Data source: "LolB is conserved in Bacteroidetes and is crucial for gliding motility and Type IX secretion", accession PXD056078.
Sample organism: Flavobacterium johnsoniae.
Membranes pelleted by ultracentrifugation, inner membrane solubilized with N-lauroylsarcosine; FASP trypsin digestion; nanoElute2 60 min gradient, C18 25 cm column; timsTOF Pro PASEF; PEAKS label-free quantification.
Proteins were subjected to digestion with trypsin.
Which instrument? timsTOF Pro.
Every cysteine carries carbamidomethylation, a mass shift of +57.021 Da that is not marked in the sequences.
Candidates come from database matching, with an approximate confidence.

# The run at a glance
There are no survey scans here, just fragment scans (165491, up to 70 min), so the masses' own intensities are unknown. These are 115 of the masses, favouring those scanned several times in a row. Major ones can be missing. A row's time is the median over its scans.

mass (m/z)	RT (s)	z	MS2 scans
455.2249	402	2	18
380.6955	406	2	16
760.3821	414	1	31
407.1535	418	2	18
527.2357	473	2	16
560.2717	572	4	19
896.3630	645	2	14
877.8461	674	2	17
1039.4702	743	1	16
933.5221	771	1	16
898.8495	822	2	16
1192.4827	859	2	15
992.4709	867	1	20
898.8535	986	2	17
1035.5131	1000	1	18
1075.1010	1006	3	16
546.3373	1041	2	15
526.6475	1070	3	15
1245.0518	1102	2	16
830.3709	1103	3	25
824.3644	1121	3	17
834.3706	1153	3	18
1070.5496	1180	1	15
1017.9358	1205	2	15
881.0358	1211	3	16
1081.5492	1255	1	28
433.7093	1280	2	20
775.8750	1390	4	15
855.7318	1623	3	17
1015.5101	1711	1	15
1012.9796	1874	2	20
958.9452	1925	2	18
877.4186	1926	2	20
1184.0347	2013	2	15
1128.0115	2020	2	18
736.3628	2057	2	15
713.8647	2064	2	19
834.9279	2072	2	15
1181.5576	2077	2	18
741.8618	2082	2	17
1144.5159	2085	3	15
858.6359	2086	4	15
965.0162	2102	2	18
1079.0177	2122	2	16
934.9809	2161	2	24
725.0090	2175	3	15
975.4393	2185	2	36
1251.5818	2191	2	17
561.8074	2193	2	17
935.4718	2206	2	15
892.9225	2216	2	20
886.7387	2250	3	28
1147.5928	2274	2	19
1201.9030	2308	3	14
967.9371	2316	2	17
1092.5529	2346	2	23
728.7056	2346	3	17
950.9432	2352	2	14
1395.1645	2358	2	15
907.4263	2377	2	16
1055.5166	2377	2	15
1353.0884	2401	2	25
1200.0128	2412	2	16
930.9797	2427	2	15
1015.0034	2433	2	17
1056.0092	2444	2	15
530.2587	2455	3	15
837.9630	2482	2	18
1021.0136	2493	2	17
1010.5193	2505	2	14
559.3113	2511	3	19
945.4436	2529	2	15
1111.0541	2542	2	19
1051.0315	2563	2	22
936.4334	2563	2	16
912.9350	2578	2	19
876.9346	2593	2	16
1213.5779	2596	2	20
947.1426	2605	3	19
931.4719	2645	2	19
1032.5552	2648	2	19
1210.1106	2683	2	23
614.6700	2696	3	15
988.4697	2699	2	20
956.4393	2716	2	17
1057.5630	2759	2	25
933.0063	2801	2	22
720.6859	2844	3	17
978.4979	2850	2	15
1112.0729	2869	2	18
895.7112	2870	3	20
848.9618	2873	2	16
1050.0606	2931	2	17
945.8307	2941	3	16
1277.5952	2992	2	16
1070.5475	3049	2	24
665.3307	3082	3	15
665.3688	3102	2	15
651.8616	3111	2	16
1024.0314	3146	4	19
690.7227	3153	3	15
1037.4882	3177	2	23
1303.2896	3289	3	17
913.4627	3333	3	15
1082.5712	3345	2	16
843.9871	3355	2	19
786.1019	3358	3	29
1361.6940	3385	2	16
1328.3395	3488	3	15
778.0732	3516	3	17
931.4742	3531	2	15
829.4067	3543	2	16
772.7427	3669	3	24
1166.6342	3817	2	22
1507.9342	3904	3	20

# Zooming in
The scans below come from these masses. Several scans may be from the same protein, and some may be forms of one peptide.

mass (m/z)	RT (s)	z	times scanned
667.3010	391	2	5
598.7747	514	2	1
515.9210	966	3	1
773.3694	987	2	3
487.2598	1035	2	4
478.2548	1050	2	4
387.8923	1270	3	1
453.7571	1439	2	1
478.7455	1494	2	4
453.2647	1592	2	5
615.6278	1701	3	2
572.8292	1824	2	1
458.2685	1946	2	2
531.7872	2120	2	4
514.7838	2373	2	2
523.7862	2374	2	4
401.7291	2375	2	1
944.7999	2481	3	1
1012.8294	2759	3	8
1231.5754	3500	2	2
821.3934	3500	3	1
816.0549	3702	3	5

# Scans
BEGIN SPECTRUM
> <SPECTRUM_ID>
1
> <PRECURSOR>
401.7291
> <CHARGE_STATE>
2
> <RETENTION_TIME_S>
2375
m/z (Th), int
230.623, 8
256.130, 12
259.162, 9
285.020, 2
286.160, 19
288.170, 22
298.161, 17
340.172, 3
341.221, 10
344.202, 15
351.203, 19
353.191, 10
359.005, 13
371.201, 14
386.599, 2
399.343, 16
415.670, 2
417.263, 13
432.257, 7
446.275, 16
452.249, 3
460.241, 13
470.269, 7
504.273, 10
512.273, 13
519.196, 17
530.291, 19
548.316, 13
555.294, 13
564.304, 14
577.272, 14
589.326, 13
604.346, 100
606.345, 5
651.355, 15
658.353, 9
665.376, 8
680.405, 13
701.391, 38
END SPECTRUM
Top candidate: TPGTLWK (prob. 95%)
Marked peaks: 256.13 b3, 351.20 y6++, 446.28 y3, 452.25 b5-H2O, 470.27 b5, 530.29 y4-NH3, 555.29 internal PGTLW, 604.35 y5, 701.39 y6

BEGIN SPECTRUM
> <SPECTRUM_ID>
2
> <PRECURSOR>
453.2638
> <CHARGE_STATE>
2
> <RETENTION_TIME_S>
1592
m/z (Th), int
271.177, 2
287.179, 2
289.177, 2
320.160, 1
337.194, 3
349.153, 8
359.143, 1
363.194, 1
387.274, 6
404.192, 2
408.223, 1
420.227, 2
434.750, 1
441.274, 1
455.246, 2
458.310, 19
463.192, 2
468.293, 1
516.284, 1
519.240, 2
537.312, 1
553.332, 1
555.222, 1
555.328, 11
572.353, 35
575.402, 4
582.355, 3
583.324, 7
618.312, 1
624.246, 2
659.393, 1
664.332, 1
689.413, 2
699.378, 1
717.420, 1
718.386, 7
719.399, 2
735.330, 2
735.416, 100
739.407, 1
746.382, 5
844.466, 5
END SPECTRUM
Top candidate: AVYNAVLR (prob. 99%)
Marked peaks: 271.18 y2-NH3, 349.15 internal YNA, 387.27 y3, 441.27 y4-NH3, 458.31 y4, 555.33 y5-NH3, 572.35 y5, 718.39 y6-NH3, 735.42 y6

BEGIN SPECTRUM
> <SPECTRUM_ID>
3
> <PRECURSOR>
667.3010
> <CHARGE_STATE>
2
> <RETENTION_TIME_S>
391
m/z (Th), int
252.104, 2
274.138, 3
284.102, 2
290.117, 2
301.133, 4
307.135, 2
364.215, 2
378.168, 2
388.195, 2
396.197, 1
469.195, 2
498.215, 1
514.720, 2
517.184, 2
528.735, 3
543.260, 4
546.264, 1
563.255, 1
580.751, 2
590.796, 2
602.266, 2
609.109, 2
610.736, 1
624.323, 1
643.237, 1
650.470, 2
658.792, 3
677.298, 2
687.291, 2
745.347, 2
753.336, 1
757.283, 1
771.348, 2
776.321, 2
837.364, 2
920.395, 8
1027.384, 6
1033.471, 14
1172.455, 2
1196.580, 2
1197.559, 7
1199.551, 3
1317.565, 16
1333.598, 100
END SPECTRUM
Top candidate: HYIENNQQCK (prob. 99%)
Marked peaks: 290.12 y2-NH3, 301.13 b2, 396.20 b3-H2O, 543.26 b4, 563.26 y4, 658.79 p-NH3++, 677.30 y5, 753.34 b6-H2O, 771.35 b6, 920.40 y7, 1033.47 y8, 1333.60 p

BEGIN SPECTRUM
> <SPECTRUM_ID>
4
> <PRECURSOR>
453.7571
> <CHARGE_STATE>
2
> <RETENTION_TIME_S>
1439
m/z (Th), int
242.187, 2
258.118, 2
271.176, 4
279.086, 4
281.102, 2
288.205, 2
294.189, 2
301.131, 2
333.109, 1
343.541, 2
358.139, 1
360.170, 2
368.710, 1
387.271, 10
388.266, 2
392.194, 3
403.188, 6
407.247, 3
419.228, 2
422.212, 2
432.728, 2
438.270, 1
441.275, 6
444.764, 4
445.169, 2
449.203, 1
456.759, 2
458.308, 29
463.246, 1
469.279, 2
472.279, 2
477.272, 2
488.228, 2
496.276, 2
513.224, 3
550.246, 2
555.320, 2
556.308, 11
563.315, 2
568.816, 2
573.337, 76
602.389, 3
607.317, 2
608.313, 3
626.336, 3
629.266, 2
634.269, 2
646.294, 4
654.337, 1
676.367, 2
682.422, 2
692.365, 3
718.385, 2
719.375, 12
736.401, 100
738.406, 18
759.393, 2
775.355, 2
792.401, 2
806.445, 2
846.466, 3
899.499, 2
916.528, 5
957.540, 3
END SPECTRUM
Against scan 2, the neutral mass is about 0.99 Da heavier. Shared peaks include that scan's y3 and y4. Moved by the same mass: scan 2's y5 to 573.34, y6 to 736.40.
Top candidate: AVYN[Deamidated]AVLR (prob. 99%)
Marked peaks: 271.18 y2-NH3, 288.21 y2, 368.71 y6++, 387.27 y3, 441.28 y4-NH3, 449.20 b4, 458.31 y4, 556.31 y5-NH3, 573.34 y5, 719.38 y6-NH3, 736.40 y6

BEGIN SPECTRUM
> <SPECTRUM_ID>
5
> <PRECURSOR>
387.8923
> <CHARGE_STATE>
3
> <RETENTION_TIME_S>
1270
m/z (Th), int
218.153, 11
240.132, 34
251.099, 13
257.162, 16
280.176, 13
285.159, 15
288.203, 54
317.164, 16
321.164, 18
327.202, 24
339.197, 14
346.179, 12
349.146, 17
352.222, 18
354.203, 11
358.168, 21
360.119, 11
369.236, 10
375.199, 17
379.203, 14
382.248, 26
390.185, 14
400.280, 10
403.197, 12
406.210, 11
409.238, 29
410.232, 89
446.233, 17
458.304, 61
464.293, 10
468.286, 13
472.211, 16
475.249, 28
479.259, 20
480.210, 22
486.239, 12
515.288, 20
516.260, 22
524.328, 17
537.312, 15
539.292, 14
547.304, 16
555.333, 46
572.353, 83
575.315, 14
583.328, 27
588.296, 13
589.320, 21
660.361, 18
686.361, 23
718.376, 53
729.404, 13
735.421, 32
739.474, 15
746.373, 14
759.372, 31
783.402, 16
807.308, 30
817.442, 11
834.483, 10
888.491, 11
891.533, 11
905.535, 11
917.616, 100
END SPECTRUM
Against scan 2, this peptide measures about 256.14 Da heavier. Recurring here: scan 2's y4, y5 and y6.
Top candidate: QKAVYNAVLR (prob. 90%)
Marked peaks: 240.13 b2-NH3, 257.16 b2, 285.16 internal NAV, 288.20 y2, 379.20 b7-H2O++, 409.24 y7-NH3++, 458.30 y4, 555.33 y5-NH3, 572.35 y5, 686.36 b6-H2O, 718.38 y6-NH3, 735.42 y6, 834.48 y7, 888.49 y8-NH3, 905.54 y8

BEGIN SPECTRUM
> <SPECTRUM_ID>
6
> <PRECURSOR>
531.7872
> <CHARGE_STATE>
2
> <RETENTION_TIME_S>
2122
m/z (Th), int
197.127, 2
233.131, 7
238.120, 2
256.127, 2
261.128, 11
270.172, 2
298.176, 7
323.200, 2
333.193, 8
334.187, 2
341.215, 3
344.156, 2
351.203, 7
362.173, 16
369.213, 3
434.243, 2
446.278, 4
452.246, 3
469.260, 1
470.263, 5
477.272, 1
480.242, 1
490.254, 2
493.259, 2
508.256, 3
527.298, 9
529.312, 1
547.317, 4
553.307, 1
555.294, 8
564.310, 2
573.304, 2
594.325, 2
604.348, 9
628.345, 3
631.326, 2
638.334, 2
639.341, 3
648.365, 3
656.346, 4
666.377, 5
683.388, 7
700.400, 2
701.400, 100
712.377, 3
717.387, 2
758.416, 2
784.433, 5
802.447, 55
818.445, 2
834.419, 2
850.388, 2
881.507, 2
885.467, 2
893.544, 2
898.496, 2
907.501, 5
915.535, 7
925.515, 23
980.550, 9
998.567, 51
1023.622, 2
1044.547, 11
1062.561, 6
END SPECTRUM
Relative to scan 1, the neutral mass is about 260.12 Da heavier. The peaks in common include scan 1's y3, y5, y6 and y6++.
Top candidate: M[Oxidation]LTPGTLWK (prob. 99%)
Marked peaks: 197.13 b2-CH4SO, 233.13 a2, 261.13 b2, 298.18 b3-CH4SO, 333.19 y2, 351.20 y6++, 362.17 b3, 369.21 internal LTPG, 446.28 y3, 529.31 y4-H2O, 555.29 internal PGTLW, 604.35 y5, 683.39 y6-H2O, 701.40 y6, 712.38 b7-H2O, 784.43 y7-H2O, 802.45 y7, 898.50 y8-NH3, 915.54 y8, 1062.56 p

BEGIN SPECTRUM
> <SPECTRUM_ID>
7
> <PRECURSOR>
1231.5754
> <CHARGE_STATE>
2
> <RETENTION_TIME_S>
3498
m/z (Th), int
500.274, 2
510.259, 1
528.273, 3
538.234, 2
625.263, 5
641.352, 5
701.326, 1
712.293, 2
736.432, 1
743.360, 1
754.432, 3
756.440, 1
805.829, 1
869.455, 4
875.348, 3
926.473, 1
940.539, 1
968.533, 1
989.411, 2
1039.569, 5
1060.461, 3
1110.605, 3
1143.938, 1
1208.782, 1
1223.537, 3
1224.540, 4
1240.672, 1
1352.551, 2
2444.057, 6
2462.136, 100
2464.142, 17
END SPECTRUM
Top candidate: EGDLLLLDVAAEYANYSSDM[Oxidation]TR (prob. 99%)
Marked peaks: 500.27 a5, 510.26 b5-H2O, 528.27 b5, 538.23 y4, 625.26 y5, 641.35 b6, 712.29 y6, 736.43 b7-H2O, 754.43 b7, 869.46 b8, 875.35 y7, 940.54 a9, 968.53 b9, 989.41 y8, 1039.57 b10, 1110.61 b11, 1352.55 y11, 2462.14 p

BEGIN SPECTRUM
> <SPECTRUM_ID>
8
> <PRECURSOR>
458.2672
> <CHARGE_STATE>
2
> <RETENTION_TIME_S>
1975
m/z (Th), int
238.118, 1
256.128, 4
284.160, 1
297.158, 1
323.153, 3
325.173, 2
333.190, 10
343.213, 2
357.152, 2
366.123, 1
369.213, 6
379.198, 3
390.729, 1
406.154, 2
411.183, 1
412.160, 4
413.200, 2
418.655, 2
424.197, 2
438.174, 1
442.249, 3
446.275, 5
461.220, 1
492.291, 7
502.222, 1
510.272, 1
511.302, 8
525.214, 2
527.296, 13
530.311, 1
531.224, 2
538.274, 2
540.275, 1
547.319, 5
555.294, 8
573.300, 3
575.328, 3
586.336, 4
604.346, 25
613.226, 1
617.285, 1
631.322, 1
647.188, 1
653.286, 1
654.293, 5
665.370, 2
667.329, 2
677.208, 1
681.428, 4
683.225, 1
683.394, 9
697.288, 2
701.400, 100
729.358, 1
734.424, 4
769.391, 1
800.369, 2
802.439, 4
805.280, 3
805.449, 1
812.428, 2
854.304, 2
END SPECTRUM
Compared with scan 1, this peptide measures about 113.08 Da heavier. Recurring here: that scan's y3, y5 and y6. Moved by the same mass: scan 1's b3 to 369.21 (b4 here).
Top candidate: LTPGTLWK (prob. 99%)
Marked peaks: 238.12 internal TPG-H2O, 256.13 internal TPG, 333.19 y2, 369.21 b4, 446.28 y3, 547.32 y4, 555.29 internal PGTLW, 586.34 y5-H2O, 604.35 y5, 683.39 y6-H2O, 701.40 y6, 802.44 y7

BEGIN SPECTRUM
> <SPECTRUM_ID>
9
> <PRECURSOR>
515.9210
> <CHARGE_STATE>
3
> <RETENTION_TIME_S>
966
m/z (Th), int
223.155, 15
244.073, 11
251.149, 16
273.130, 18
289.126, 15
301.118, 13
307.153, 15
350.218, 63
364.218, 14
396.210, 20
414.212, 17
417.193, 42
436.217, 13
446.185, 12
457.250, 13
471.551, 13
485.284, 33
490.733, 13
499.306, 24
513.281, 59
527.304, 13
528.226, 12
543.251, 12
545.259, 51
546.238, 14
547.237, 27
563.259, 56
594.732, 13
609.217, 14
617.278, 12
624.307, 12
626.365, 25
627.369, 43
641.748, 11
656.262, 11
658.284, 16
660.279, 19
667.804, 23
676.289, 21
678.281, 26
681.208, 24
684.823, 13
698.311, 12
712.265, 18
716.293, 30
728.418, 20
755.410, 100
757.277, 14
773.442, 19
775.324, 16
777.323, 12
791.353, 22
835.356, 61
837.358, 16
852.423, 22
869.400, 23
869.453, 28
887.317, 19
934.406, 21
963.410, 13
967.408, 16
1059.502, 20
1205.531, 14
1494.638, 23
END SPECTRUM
Against scan 3, this peptide measures about 212.15 Da heavier. Shared peaks include that scan's y4. Shifted by that mass: that scan's b2 to 513.28 (b4 here), b4 to 755.41 (b6 here).
Top candidate: VLHYIENNQQCK (prob. 99%)
Marked peaks: 350.22 b3, 414.21 internal LHY, 417.19 y3-H2O, 485.28 a4, 513.28 b4, 546.24 y4-NH3, 563.26 y4, 626.37 b5, 660.28 y5-NH3, 755.41 b6, 852.42 b7-NH3, 869.45 b7

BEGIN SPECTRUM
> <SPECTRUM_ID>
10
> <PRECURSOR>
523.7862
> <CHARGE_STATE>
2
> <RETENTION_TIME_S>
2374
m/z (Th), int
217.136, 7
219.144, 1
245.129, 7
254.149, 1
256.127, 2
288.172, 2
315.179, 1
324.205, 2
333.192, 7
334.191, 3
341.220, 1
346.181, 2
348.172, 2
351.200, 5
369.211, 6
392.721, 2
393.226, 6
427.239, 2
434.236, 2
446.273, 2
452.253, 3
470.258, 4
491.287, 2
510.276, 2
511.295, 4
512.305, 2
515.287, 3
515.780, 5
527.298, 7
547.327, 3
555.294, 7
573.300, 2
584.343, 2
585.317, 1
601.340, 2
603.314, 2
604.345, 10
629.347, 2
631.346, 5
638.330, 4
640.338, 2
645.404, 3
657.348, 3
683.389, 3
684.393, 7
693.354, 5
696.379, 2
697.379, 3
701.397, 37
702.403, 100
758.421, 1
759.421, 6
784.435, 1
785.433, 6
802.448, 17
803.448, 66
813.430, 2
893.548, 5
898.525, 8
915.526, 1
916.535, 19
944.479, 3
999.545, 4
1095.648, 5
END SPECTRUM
Compared with scan 6, this peptide measures about 16.00 Da lighter. The peaks in common include scan 6's y2, y3, y5, y6, y6++, y7 and y8. Shifted by that mass: scan 6's b2 to 245.13.
Top candidate: MLTPGTLWK (prob. 99%)
Marked peaks: 217.14 a2, 245.13 b2, 256.13 internal TPG, 315.18 y2-H2O, 333.19 y2, 346.18 b3, 351.20 y6++, 369.21 internal LTPG, 392.72 y7-H2O++, 446.27 y3, 547.33 y4, 555.29 internal PGTLW, 604.35 y5, 683.39 y6-H2O, 696.38 b7-H2O, 701.40 y6, 784.44 y7-H2O, 785.43 y7-NH3, 802.45 y7, 915.53 y8

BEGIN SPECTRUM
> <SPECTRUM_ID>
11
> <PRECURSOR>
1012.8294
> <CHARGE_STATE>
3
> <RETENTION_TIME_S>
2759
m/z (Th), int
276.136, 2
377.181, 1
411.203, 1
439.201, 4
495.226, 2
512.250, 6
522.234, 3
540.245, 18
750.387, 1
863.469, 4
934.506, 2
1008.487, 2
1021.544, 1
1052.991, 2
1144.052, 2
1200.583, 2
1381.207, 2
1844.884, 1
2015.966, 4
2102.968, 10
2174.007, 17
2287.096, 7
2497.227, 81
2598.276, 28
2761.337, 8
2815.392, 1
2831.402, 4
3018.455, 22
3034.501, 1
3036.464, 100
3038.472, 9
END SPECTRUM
Top candidate: GFAYTPIIASGNNANVLHYIENNQQCK (prob. 90%)
Marked peaks: 276.14 b3, 411.20 a4, 439.20 b4, 512.25 a5, 522.23 b5-H2O, 540.25 b5, 750.39 b7, 863.47 b8, 934.51 b9, 1008.49 y17++, 1021.54 b10, 1144.05 y20++, 1200.58 y21++, 1844.88 y15, 2015.97 y17, 2102.97 y18, 2174.01 y19, 2287.10 y20, 2497.23 y22, 2598.28 y23, 2761.34 y24, 2815.39 y25-NH3, 3036.46 p

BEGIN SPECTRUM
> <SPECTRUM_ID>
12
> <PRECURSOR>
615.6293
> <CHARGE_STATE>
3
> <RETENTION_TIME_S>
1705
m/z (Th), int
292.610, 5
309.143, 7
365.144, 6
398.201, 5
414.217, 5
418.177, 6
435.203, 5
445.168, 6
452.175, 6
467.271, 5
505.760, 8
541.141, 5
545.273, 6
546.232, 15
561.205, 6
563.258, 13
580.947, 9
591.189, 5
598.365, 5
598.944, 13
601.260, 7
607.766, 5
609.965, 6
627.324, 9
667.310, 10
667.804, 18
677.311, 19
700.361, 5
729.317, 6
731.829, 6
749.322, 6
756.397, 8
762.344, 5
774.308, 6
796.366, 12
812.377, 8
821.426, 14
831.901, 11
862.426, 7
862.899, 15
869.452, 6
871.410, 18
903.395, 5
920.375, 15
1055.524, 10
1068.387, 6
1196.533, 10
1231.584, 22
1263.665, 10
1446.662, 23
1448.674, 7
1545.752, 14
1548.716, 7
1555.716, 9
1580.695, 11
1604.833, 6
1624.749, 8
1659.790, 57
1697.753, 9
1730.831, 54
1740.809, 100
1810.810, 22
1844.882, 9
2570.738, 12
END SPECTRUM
Compared with scan 3, this peptide measures about 511.28 Da heavier. Recurring here: scan 3's y4, y5 and y7.
Top candidate: NANVLHYIENNQQCK (prob. 99%)
Marked peaks: 414.22 internal LHY, 418.18 y3-NH3, 435.20 y3, 546.23 y4-NH3, 563.26 y4, 609.97 p-NH3+++, 667.31 y10++, 677.31 y5, 774.31 y6-NH3, 920.38 y7, 1196.53 y9, 1446.66 y11, 1545.75 y12, 1659.79 y13, 1730.83 y14, 1844.88 p

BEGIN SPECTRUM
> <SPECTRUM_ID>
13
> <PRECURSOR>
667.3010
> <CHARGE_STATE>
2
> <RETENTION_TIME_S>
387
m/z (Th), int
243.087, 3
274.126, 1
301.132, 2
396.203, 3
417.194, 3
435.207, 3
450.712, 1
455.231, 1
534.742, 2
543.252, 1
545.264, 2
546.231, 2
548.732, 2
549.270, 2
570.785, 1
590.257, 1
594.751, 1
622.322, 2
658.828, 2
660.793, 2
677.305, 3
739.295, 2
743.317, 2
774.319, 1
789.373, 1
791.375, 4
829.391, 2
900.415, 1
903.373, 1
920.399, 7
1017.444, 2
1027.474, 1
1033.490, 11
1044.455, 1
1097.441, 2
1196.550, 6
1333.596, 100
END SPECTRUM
The same precursor as scan 3 and at about the same time. Recurring here: scan 3's b2, b4, y5, y7 and y8.
Top candidate: HYIENNQQCK (prob. 99%)
Marked peaks: 301.13 b2, 396.20 b3-H2O, 417.19 y3-H2O, 435.21 y3, 543.25 b4, 546.23 y4-NH3, 590.26 y9-NH3++, 677.31 y5, 774.32 y6-NH3, 903.37 y7-NH3, 920.40 y7, 1027.47 b8, 1033.49 y8, 1196.55 y9

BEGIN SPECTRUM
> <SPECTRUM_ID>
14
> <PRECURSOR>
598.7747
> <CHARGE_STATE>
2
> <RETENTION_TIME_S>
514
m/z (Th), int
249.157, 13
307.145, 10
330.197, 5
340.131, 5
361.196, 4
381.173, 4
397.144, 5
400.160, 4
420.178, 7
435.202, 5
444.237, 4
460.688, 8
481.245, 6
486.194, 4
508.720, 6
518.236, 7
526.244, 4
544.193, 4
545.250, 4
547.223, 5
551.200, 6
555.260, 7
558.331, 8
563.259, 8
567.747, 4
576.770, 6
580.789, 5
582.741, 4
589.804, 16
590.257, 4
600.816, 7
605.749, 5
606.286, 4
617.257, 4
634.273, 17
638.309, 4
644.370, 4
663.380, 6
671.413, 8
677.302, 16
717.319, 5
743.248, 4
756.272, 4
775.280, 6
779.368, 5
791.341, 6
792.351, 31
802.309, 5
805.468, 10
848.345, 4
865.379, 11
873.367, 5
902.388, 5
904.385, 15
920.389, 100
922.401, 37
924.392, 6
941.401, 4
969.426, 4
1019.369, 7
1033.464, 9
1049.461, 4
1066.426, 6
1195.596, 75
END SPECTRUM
Against scan 3, the neutral mass is about 137.05 Da lighter. The peaks in common include that scan's y4, y5, y7 and y8.
Top candidate: YIENNQQCK (prob. 99%)
Marked peaks: 249.16 a2, 307.15 y2, 435.20 y3, 486.19 internal ENNQ, 508.72 y8-NH3++, 545.25 y4-H2O, 563.26 y4, 590.26 p-NH3++, 606.29 a5, 617.26 b5-NH3, 634.27 b5, 677.30 y5, 791.34 y6, 873.37 b7-NH3, 902.39 y7-H2O, 920.39 y7, 1033.46 y8

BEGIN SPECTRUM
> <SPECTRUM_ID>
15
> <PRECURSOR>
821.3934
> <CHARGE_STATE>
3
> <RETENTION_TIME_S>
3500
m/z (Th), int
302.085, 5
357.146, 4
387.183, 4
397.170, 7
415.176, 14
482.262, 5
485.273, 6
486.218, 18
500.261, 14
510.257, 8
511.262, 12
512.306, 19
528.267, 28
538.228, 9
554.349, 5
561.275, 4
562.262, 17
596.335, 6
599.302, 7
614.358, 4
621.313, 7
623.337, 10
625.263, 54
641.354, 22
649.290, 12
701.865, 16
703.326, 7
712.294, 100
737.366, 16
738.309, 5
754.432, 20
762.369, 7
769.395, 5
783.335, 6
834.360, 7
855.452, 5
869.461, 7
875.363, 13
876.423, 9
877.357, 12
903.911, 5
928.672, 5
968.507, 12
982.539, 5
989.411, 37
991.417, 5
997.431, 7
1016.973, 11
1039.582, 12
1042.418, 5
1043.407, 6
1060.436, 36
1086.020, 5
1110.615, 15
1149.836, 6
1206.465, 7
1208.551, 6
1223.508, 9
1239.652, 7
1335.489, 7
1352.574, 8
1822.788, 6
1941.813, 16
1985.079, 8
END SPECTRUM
Same neutral mass as scan 7, at another charge and at about the same time. Recurring here: that scan's b8, b10, b11, y4, y5, y6, y7 and y8.
Top candidate: EGDLLLLDVAAEYANYSSDM[Oxidation]TR (prob. 90%)
Marked peaks: 397.17 b4-H2O, 415.18 b4, 510.26 b5-H2O, 528.27 b5, 538.23 y4, 623.34 b6-H2O, 625.26 y5, 641.35 b6, 712.29 y6, 754.43 b7, 869.46 b8, 875.36 y7, 989.41 y8, 1039.58 b10, 1042.42 y9-H2O, 1043.41 y9-NH3, 1060.44 y9, 1110.62 b11, 1206.47 y10-NH3, 1223.51 y10, 1239.65 b12

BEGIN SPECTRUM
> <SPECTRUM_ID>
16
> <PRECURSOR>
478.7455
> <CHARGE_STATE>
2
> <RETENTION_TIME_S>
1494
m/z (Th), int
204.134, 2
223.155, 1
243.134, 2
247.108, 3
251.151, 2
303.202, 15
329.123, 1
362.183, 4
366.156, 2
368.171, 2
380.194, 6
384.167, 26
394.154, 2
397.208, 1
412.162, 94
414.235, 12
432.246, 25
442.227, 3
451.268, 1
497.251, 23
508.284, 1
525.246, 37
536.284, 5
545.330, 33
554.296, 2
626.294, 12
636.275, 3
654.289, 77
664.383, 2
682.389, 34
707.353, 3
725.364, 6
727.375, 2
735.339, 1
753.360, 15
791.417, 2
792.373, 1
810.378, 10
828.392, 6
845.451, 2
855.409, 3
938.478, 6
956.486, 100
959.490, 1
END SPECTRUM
Top candidate: [Gln->pyro-Glu]-QYHIEVGK (prob. 99%)
Marked peaks: 204.13 y2, 223.16 internal HI-CO, 243.13 internal IE, 247.11 a2, 251.15 internal HI, 303.20 y3, 362.18 internal HIE-H2O, 380.19 internal HIE, 384.17 a3, 394.15 b3-H2O, 412.16 b3, 414.24 y4-H2O, 432.25 y4, 497.25 a4, 525.25 b4, 545.33 y5, 626.29 a5, 636.28 b5-H2O, 654.29 b5, 664.38 y6-H2O, 682.39 y6, 725.36 a6, 753.36 b6, 792.37 b7-H2O, 810.38 b7, 845.45 y7, 956.49 p

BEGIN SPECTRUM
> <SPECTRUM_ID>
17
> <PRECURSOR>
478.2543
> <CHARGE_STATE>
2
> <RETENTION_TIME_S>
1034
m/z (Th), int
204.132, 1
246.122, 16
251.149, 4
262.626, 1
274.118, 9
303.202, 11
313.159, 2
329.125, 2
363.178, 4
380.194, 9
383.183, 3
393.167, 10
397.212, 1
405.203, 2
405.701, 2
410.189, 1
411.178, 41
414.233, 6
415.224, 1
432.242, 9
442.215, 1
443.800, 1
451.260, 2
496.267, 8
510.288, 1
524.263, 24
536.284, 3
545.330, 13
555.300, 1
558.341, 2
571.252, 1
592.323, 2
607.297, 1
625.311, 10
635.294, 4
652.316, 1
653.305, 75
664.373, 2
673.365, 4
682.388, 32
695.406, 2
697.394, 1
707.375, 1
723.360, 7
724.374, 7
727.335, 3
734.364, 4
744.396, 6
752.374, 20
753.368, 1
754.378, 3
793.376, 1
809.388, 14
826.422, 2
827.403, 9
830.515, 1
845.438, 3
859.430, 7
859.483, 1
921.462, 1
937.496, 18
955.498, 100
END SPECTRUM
Top candidate: no confident match

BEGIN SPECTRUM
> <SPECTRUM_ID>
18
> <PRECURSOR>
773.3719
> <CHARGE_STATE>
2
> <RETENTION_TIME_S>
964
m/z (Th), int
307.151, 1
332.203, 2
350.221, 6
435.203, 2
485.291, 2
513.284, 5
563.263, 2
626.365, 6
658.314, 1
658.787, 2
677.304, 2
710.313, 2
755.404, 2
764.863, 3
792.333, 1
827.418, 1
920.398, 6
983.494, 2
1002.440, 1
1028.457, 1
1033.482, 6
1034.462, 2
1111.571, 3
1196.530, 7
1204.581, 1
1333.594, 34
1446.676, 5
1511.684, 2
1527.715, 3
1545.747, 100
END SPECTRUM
Same neutral mass as scan 9, in a different charge state and at about the same time. The peaks in common include scan 9's b3, b4, b5, b6 and y4.
Top candidate: VLHYIENNQQCK (prob. 99%)
Marked peaks: 332.20 b3-H2O, 350.22 b3, 435.20 y3, 485.29 a4, 513.28 b4, 563.26 y4, 626.37 b5, 658.79 y10-NH3++, 677.30 y5, 755.40 b6, 764.86 p-NH3++, 920.40 y7, 983.49 b8, 1033.48 y8, 1111.57 b9, 1196.53 y9, 1333.59 y10, 1446.68 y11, 1545.75 p

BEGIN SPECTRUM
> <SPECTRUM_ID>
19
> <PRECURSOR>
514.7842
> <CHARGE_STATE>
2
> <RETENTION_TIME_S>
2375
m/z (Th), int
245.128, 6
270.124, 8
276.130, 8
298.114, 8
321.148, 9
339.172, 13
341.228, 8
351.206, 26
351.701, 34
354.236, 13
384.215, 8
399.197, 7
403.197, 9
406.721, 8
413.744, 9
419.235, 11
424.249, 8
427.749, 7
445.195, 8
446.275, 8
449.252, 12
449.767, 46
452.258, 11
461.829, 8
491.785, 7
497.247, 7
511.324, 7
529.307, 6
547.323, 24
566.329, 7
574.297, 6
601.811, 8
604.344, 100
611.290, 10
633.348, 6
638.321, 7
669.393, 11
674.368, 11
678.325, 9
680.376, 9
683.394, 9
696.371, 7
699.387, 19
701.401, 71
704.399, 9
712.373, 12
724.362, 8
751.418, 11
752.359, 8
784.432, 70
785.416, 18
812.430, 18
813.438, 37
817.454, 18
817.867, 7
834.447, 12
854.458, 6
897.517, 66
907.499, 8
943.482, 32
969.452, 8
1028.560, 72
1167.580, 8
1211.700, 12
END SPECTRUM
Relative to scan 10, this peptide measures about 18.00 Da lighter. The peaks in common include scan 10's b2, y3, y4, y5, y6 and y6++. Shifted by that mass: that scan's y7 to 784.43, y8 to 897.52.
Top candidate: MLT[Dehydrated]PGTLWK (prob. 90%)
Marked peaks: 245.13 b2, 351.21 y6++, 446.28 y3, 529.31 y4-H2O, 547.32 y4, 604.34 y5, 696.37 b7, 701.40 y6, 784.43 y7, 897.52 y8, 1028.56 p

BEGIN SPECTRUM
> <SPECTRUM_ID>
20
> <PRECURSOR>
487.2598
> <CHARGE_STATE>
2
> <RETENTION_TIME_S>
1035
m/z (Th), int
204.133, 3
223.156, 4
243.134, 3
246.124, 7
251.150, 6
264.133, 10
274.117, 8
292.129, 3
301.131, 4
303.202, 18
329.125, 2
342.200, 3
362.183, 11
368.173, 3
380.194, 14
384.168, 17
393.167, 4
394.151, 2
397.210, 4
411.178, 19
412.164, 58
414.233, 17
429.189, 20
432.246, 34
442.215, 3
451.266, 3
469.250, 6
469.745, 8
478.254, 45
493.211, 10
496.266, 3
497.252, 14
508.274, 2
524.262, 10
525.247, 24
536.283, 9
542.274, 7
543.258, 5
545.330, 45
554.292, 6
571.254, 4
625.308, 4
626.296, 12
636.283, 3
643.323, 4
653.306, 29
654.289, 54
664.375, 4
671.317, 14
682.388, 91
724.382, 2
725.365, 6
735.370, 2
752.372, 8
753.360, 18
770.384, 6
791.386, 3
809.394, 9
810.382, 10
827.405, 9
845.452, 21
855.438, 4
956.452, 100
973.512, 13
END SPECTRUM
Relative to scan 16, the neutral mass is about 17.03 Da heavier. The peaks in common include scan 16's y2, y3, y4, y5, y6 and y7. Moved by the same mass: scan 16's b3 to 429.19, b4 to 542.27, b5 to 671.32, b6 to 770.38, b7 to 827.41.
Top candidate: QYHIEVGK (prob. 99%)
Marked peaks: 204.13 y2, 223.16 internal HI-CO, 243.13 internal IE, 251.15 internal HI, 264.13 a2, 274.12 b2-H2O, 292.13 b2, 301.13 internal YH, 303.20 y3, 342.20 internal IEV, 362.18 internal HIE-H2O, 380.19 internal HIE, 411.18 b3-H2O, 412.16 b3-NH3, 414.23 y4-H2O, 429.19 b3, 432.25 y4, 478.25 p-H2O++, 524.26 b4-H2O, 525.25 b4-NH3, 542.27 b4, 543.26 internal YHIE, 545.33 y5, 643.32 a5, 653.31 b5-H2O, 654.29 b5-NH3, 664.38 y6-H2O, 671.32 b5, 682.39 y6, 752.37 b6-H2O, 753.36 b6-NH3, 770.38 b6, 809.39 b7-H2O, 810.38 b7-NH3, 827.41 b7, 845.45 y7, 973.51 p

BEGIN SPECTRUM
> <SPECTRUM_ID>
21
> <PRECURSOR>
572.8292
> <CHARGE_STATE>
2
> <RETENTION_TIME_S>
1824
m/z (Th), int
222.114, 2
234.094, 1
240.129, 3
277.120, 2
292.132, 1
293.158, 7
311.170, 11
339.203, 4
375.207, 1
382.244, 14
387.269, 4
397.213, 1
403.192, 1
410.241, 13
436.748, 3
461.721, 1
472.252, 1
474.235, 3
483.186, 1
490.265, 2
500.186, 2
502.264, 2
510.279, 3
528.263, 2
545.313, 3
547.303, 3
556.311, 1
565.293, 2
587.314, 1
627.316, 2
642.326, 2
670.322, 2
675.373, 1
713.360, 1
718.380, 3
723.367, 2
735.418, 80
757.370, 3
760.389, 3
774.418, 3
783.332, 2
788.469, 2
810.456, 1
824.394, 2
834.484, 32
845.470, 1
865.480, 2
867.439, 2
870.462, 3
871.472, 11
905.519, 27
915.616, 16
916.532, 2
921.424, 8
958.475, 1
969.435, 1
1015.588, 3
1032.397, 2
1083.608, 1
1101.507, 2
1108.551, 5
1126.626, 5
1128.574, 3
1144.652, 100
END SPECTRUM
Against scan 5, this peptide measures about 17.01 Da lighter. Shared peaks include scan 5's y6, y7 and y8.
Top candidate: [Gln->pyro-Glu]-QKAVYNAVLR (prob. 90%)
Marked peaks: 293.16 b3-H2O, 311.17 b3, 382.24 a4, 387.27 y3, 410.24 b4, 670.32 b6-NH3, 718.38 y6-NH3, 735.42 y6, 834.48 y7, 905.52 y8, 1144.65 p

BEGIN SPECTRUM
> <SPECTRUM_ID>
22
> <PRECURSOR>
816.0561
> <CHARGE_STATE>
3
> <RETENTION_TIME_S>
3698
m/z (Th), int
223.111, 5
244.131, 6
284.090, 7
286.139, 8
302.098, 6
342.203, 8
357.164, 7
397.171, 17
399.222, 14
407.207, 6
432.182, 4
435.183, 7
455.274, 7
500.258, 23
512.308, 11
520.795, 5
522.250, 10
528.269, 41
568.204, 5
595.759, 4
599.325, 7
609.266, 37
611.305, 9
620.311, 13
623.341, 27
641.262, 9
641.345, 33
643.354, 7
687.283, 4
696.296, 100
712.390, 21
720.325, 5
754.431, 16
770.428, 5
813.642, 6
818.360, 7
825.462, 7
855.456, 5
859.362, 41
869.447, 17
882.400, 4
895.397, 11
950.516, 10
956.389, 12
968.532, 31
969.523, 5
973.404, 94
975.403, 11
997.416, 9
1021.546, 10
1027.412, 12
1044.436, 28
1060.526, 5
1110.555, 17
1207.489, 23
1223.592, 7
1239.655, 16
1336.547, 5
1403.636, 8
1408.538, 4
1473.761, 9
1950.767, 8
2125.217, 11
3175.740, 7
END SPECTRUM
Against scan 7, this peptide measures about 15.99 Da lighter. Shared peaks include that scan's b5, b6, b7, b8 and b9. Shifted by that mass: scan 7's y5 to 609.27, y6 to 696.30, y7 to 859.36, y8 to 973.40, y11 to 1336.55.
Top candidate: EGDLLLLDVAAEYANYSSDMTR (prob. 99%)
Marked peaks: 284.09 b3-H2O, 286.14 internal GDL, 302.10 b3, 342.20 internal DLL, 397.17 b4-H2O, 399.22 internal GDLL, 407.21 y3, 528.27 b5, 609.27 y5, 623.34 b6-H2O, 641.35 b6, 696.30 y6, 754.43 b7, 859.36 y7, 869.45 b8, 950.52 b9-H2O, 956.39 y8-NH3, 968.53 b9, 973.40 y8, 1021.55 b10-H2O, 1027.41 y9-NH3, 1044.44 y9, 1207.49 y10, 1239.66 b12, 1336.55 y11, 1473.76 b14

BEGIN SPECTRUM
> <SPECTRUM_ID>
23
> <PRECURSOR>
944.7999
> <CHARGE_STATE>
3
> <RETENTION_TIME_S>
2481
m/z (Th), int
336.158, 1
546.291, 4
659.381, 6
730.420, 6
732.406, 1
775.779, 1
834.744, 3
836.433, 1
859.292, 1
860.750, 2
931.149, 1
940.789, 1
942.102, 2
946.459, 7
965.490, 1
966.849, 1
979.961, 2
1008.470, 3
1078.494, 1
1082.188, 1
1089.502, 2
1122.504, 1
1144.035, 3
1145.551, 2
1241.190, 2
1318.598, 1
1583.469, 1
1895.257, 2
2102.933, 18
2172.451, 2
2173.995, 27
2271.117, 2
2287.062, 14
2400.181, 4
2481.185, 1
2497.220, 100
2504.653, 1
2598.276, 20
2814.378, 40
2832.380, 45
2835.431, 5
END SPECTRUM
Against scan 11, this peptide measures about 204.09 Da lighter. Recurring here: that scan's y17++, y18, y19, y20, y20++, y22 and y23. Moved by the same mass: scan 11's b5 to 336.16 (b3 here), b7 to 546.29 (b5 here), b8 to 659.38 (b6 here), b9 to 730.42 (b7 here).
Top candidate: AYTPIIASGNNANVLHYIENNQQCK (prob. 90%)
Marked peaks: 336.16 b3, 546.29 b5, 659.38 b6, 730.42 b7, 979.96 y16++, 1008.47 y17++, 1078.49 y19-H2O++, 1144.04 y20++, 2102.93 y18, 2174.00 y19, 2287.06 y20, 2400.18 y21, 2497.22 y22, 2598.28 y23, 2832.38 p

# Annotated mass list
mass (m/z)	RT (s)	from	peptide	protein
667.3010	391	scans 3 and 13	HYIENNQQCK	Xaa-Pro aminopeptidase (A0A1M5S5B0)
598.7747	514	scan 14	YIENNQQCK	Xaa-Pro aminopeptidase (A0A1M5S5B0)
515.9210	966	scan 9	VLHYIENNQQCK	Xaa-Pro aminopeptidase (A0A1M5S5B0)
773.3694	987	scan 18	VLHYIENNQQCK	Xaa-Pro aminopeptidase (A0A1M5S5B0)
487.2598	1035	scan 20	QYHIEVGK	Xaa-Pro aminopeptidase (A0A1M5S5B0)
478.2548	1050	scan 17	no label	-
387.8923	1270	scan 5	QKAVYNAVLR	Xaa-Pro aminopeptidase (A0A1M5S5B0)
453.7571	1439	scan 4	AVYN[Deamidated]AVLR	Xaa-Pro aminopeptidase (A0A1M5S5B0)
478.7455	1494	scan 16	[Gln->pyro-Glu]-QYHIEVGK	Xaa-Pro aminopeptidase (A0A1M5S5B0)
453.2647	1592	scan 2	AVYNAVLR	Xaa-Pro aminopeptidase (A0A1M5S5B0)
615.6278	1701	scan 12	NANVLHYIENNQQCK	Xaa-Pro aminopeptidase (A0A1M5S5B0)
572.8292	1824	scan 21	[Gln->pyro-Glu]-QKAVYNAVLR	Xaa-Pro aminopeptidase (A0A1M5S5B0)
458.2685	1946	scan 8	LTPGTLWK	Xaa-Pro aminopeptidase (A0A1M5S5B0)
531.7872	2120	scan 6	M[Oxidation]LTPGTLWK	Xaa-Pro aminopeptidase (A0A1M5S5B0)
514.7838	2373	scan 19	MLT[Dehydrated]PGTLWK	Xaa-Pro aminopeptidase (A0A1M5S5B0)
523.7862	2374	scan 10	MLTPGTLWK	Xaa-Pro aminopeptidase (A0A1M5S5B0)
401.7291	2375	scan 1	TPGTLWK	Xaa-Pro aminopeptidase (A0A1M5S5B0)
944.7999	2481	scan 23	AYTPIIASGNNANVLHYIENNQQCK	Xaa-Pro aminopeptidase (A0A1M5S5B0)
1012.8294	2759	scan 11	GFAYTPIIASGNNANVLHYIENNQQCK	Xaa-Pro aminopeptidase (A0A1M5S5B0)
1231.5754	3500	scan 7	EGDLLLLDVAAEYANYSSDM[Oxidation]TR	Xaa-Pro aminopeptidase (A0A1M5S5B0)
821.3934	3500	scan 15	EGDLLLLDVAAEYANYSSDM[Oxidation]TR	Xaa-Pro aminopeptidase (A0A1M5S5B0)
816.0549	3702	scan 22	EGDLLLLDVAAEYANYSSDMTR	Xaa-Pro aminopeptidase (A0A1M5S5B0)

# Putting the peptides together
- Scans 1, 2, 3, 4, 5, 6, 7, 8, 9, 10, 11, 12, 13, 14, 15, 16, 18, 19, 20, 21, 22 and 23: 13 peptides of Xaa-Pro aminopeptidase (SAMN05444388_109128, A0A1M5S5B0). These scans cover residues 229-277, 289-298 and 306-322 of its 430 residues.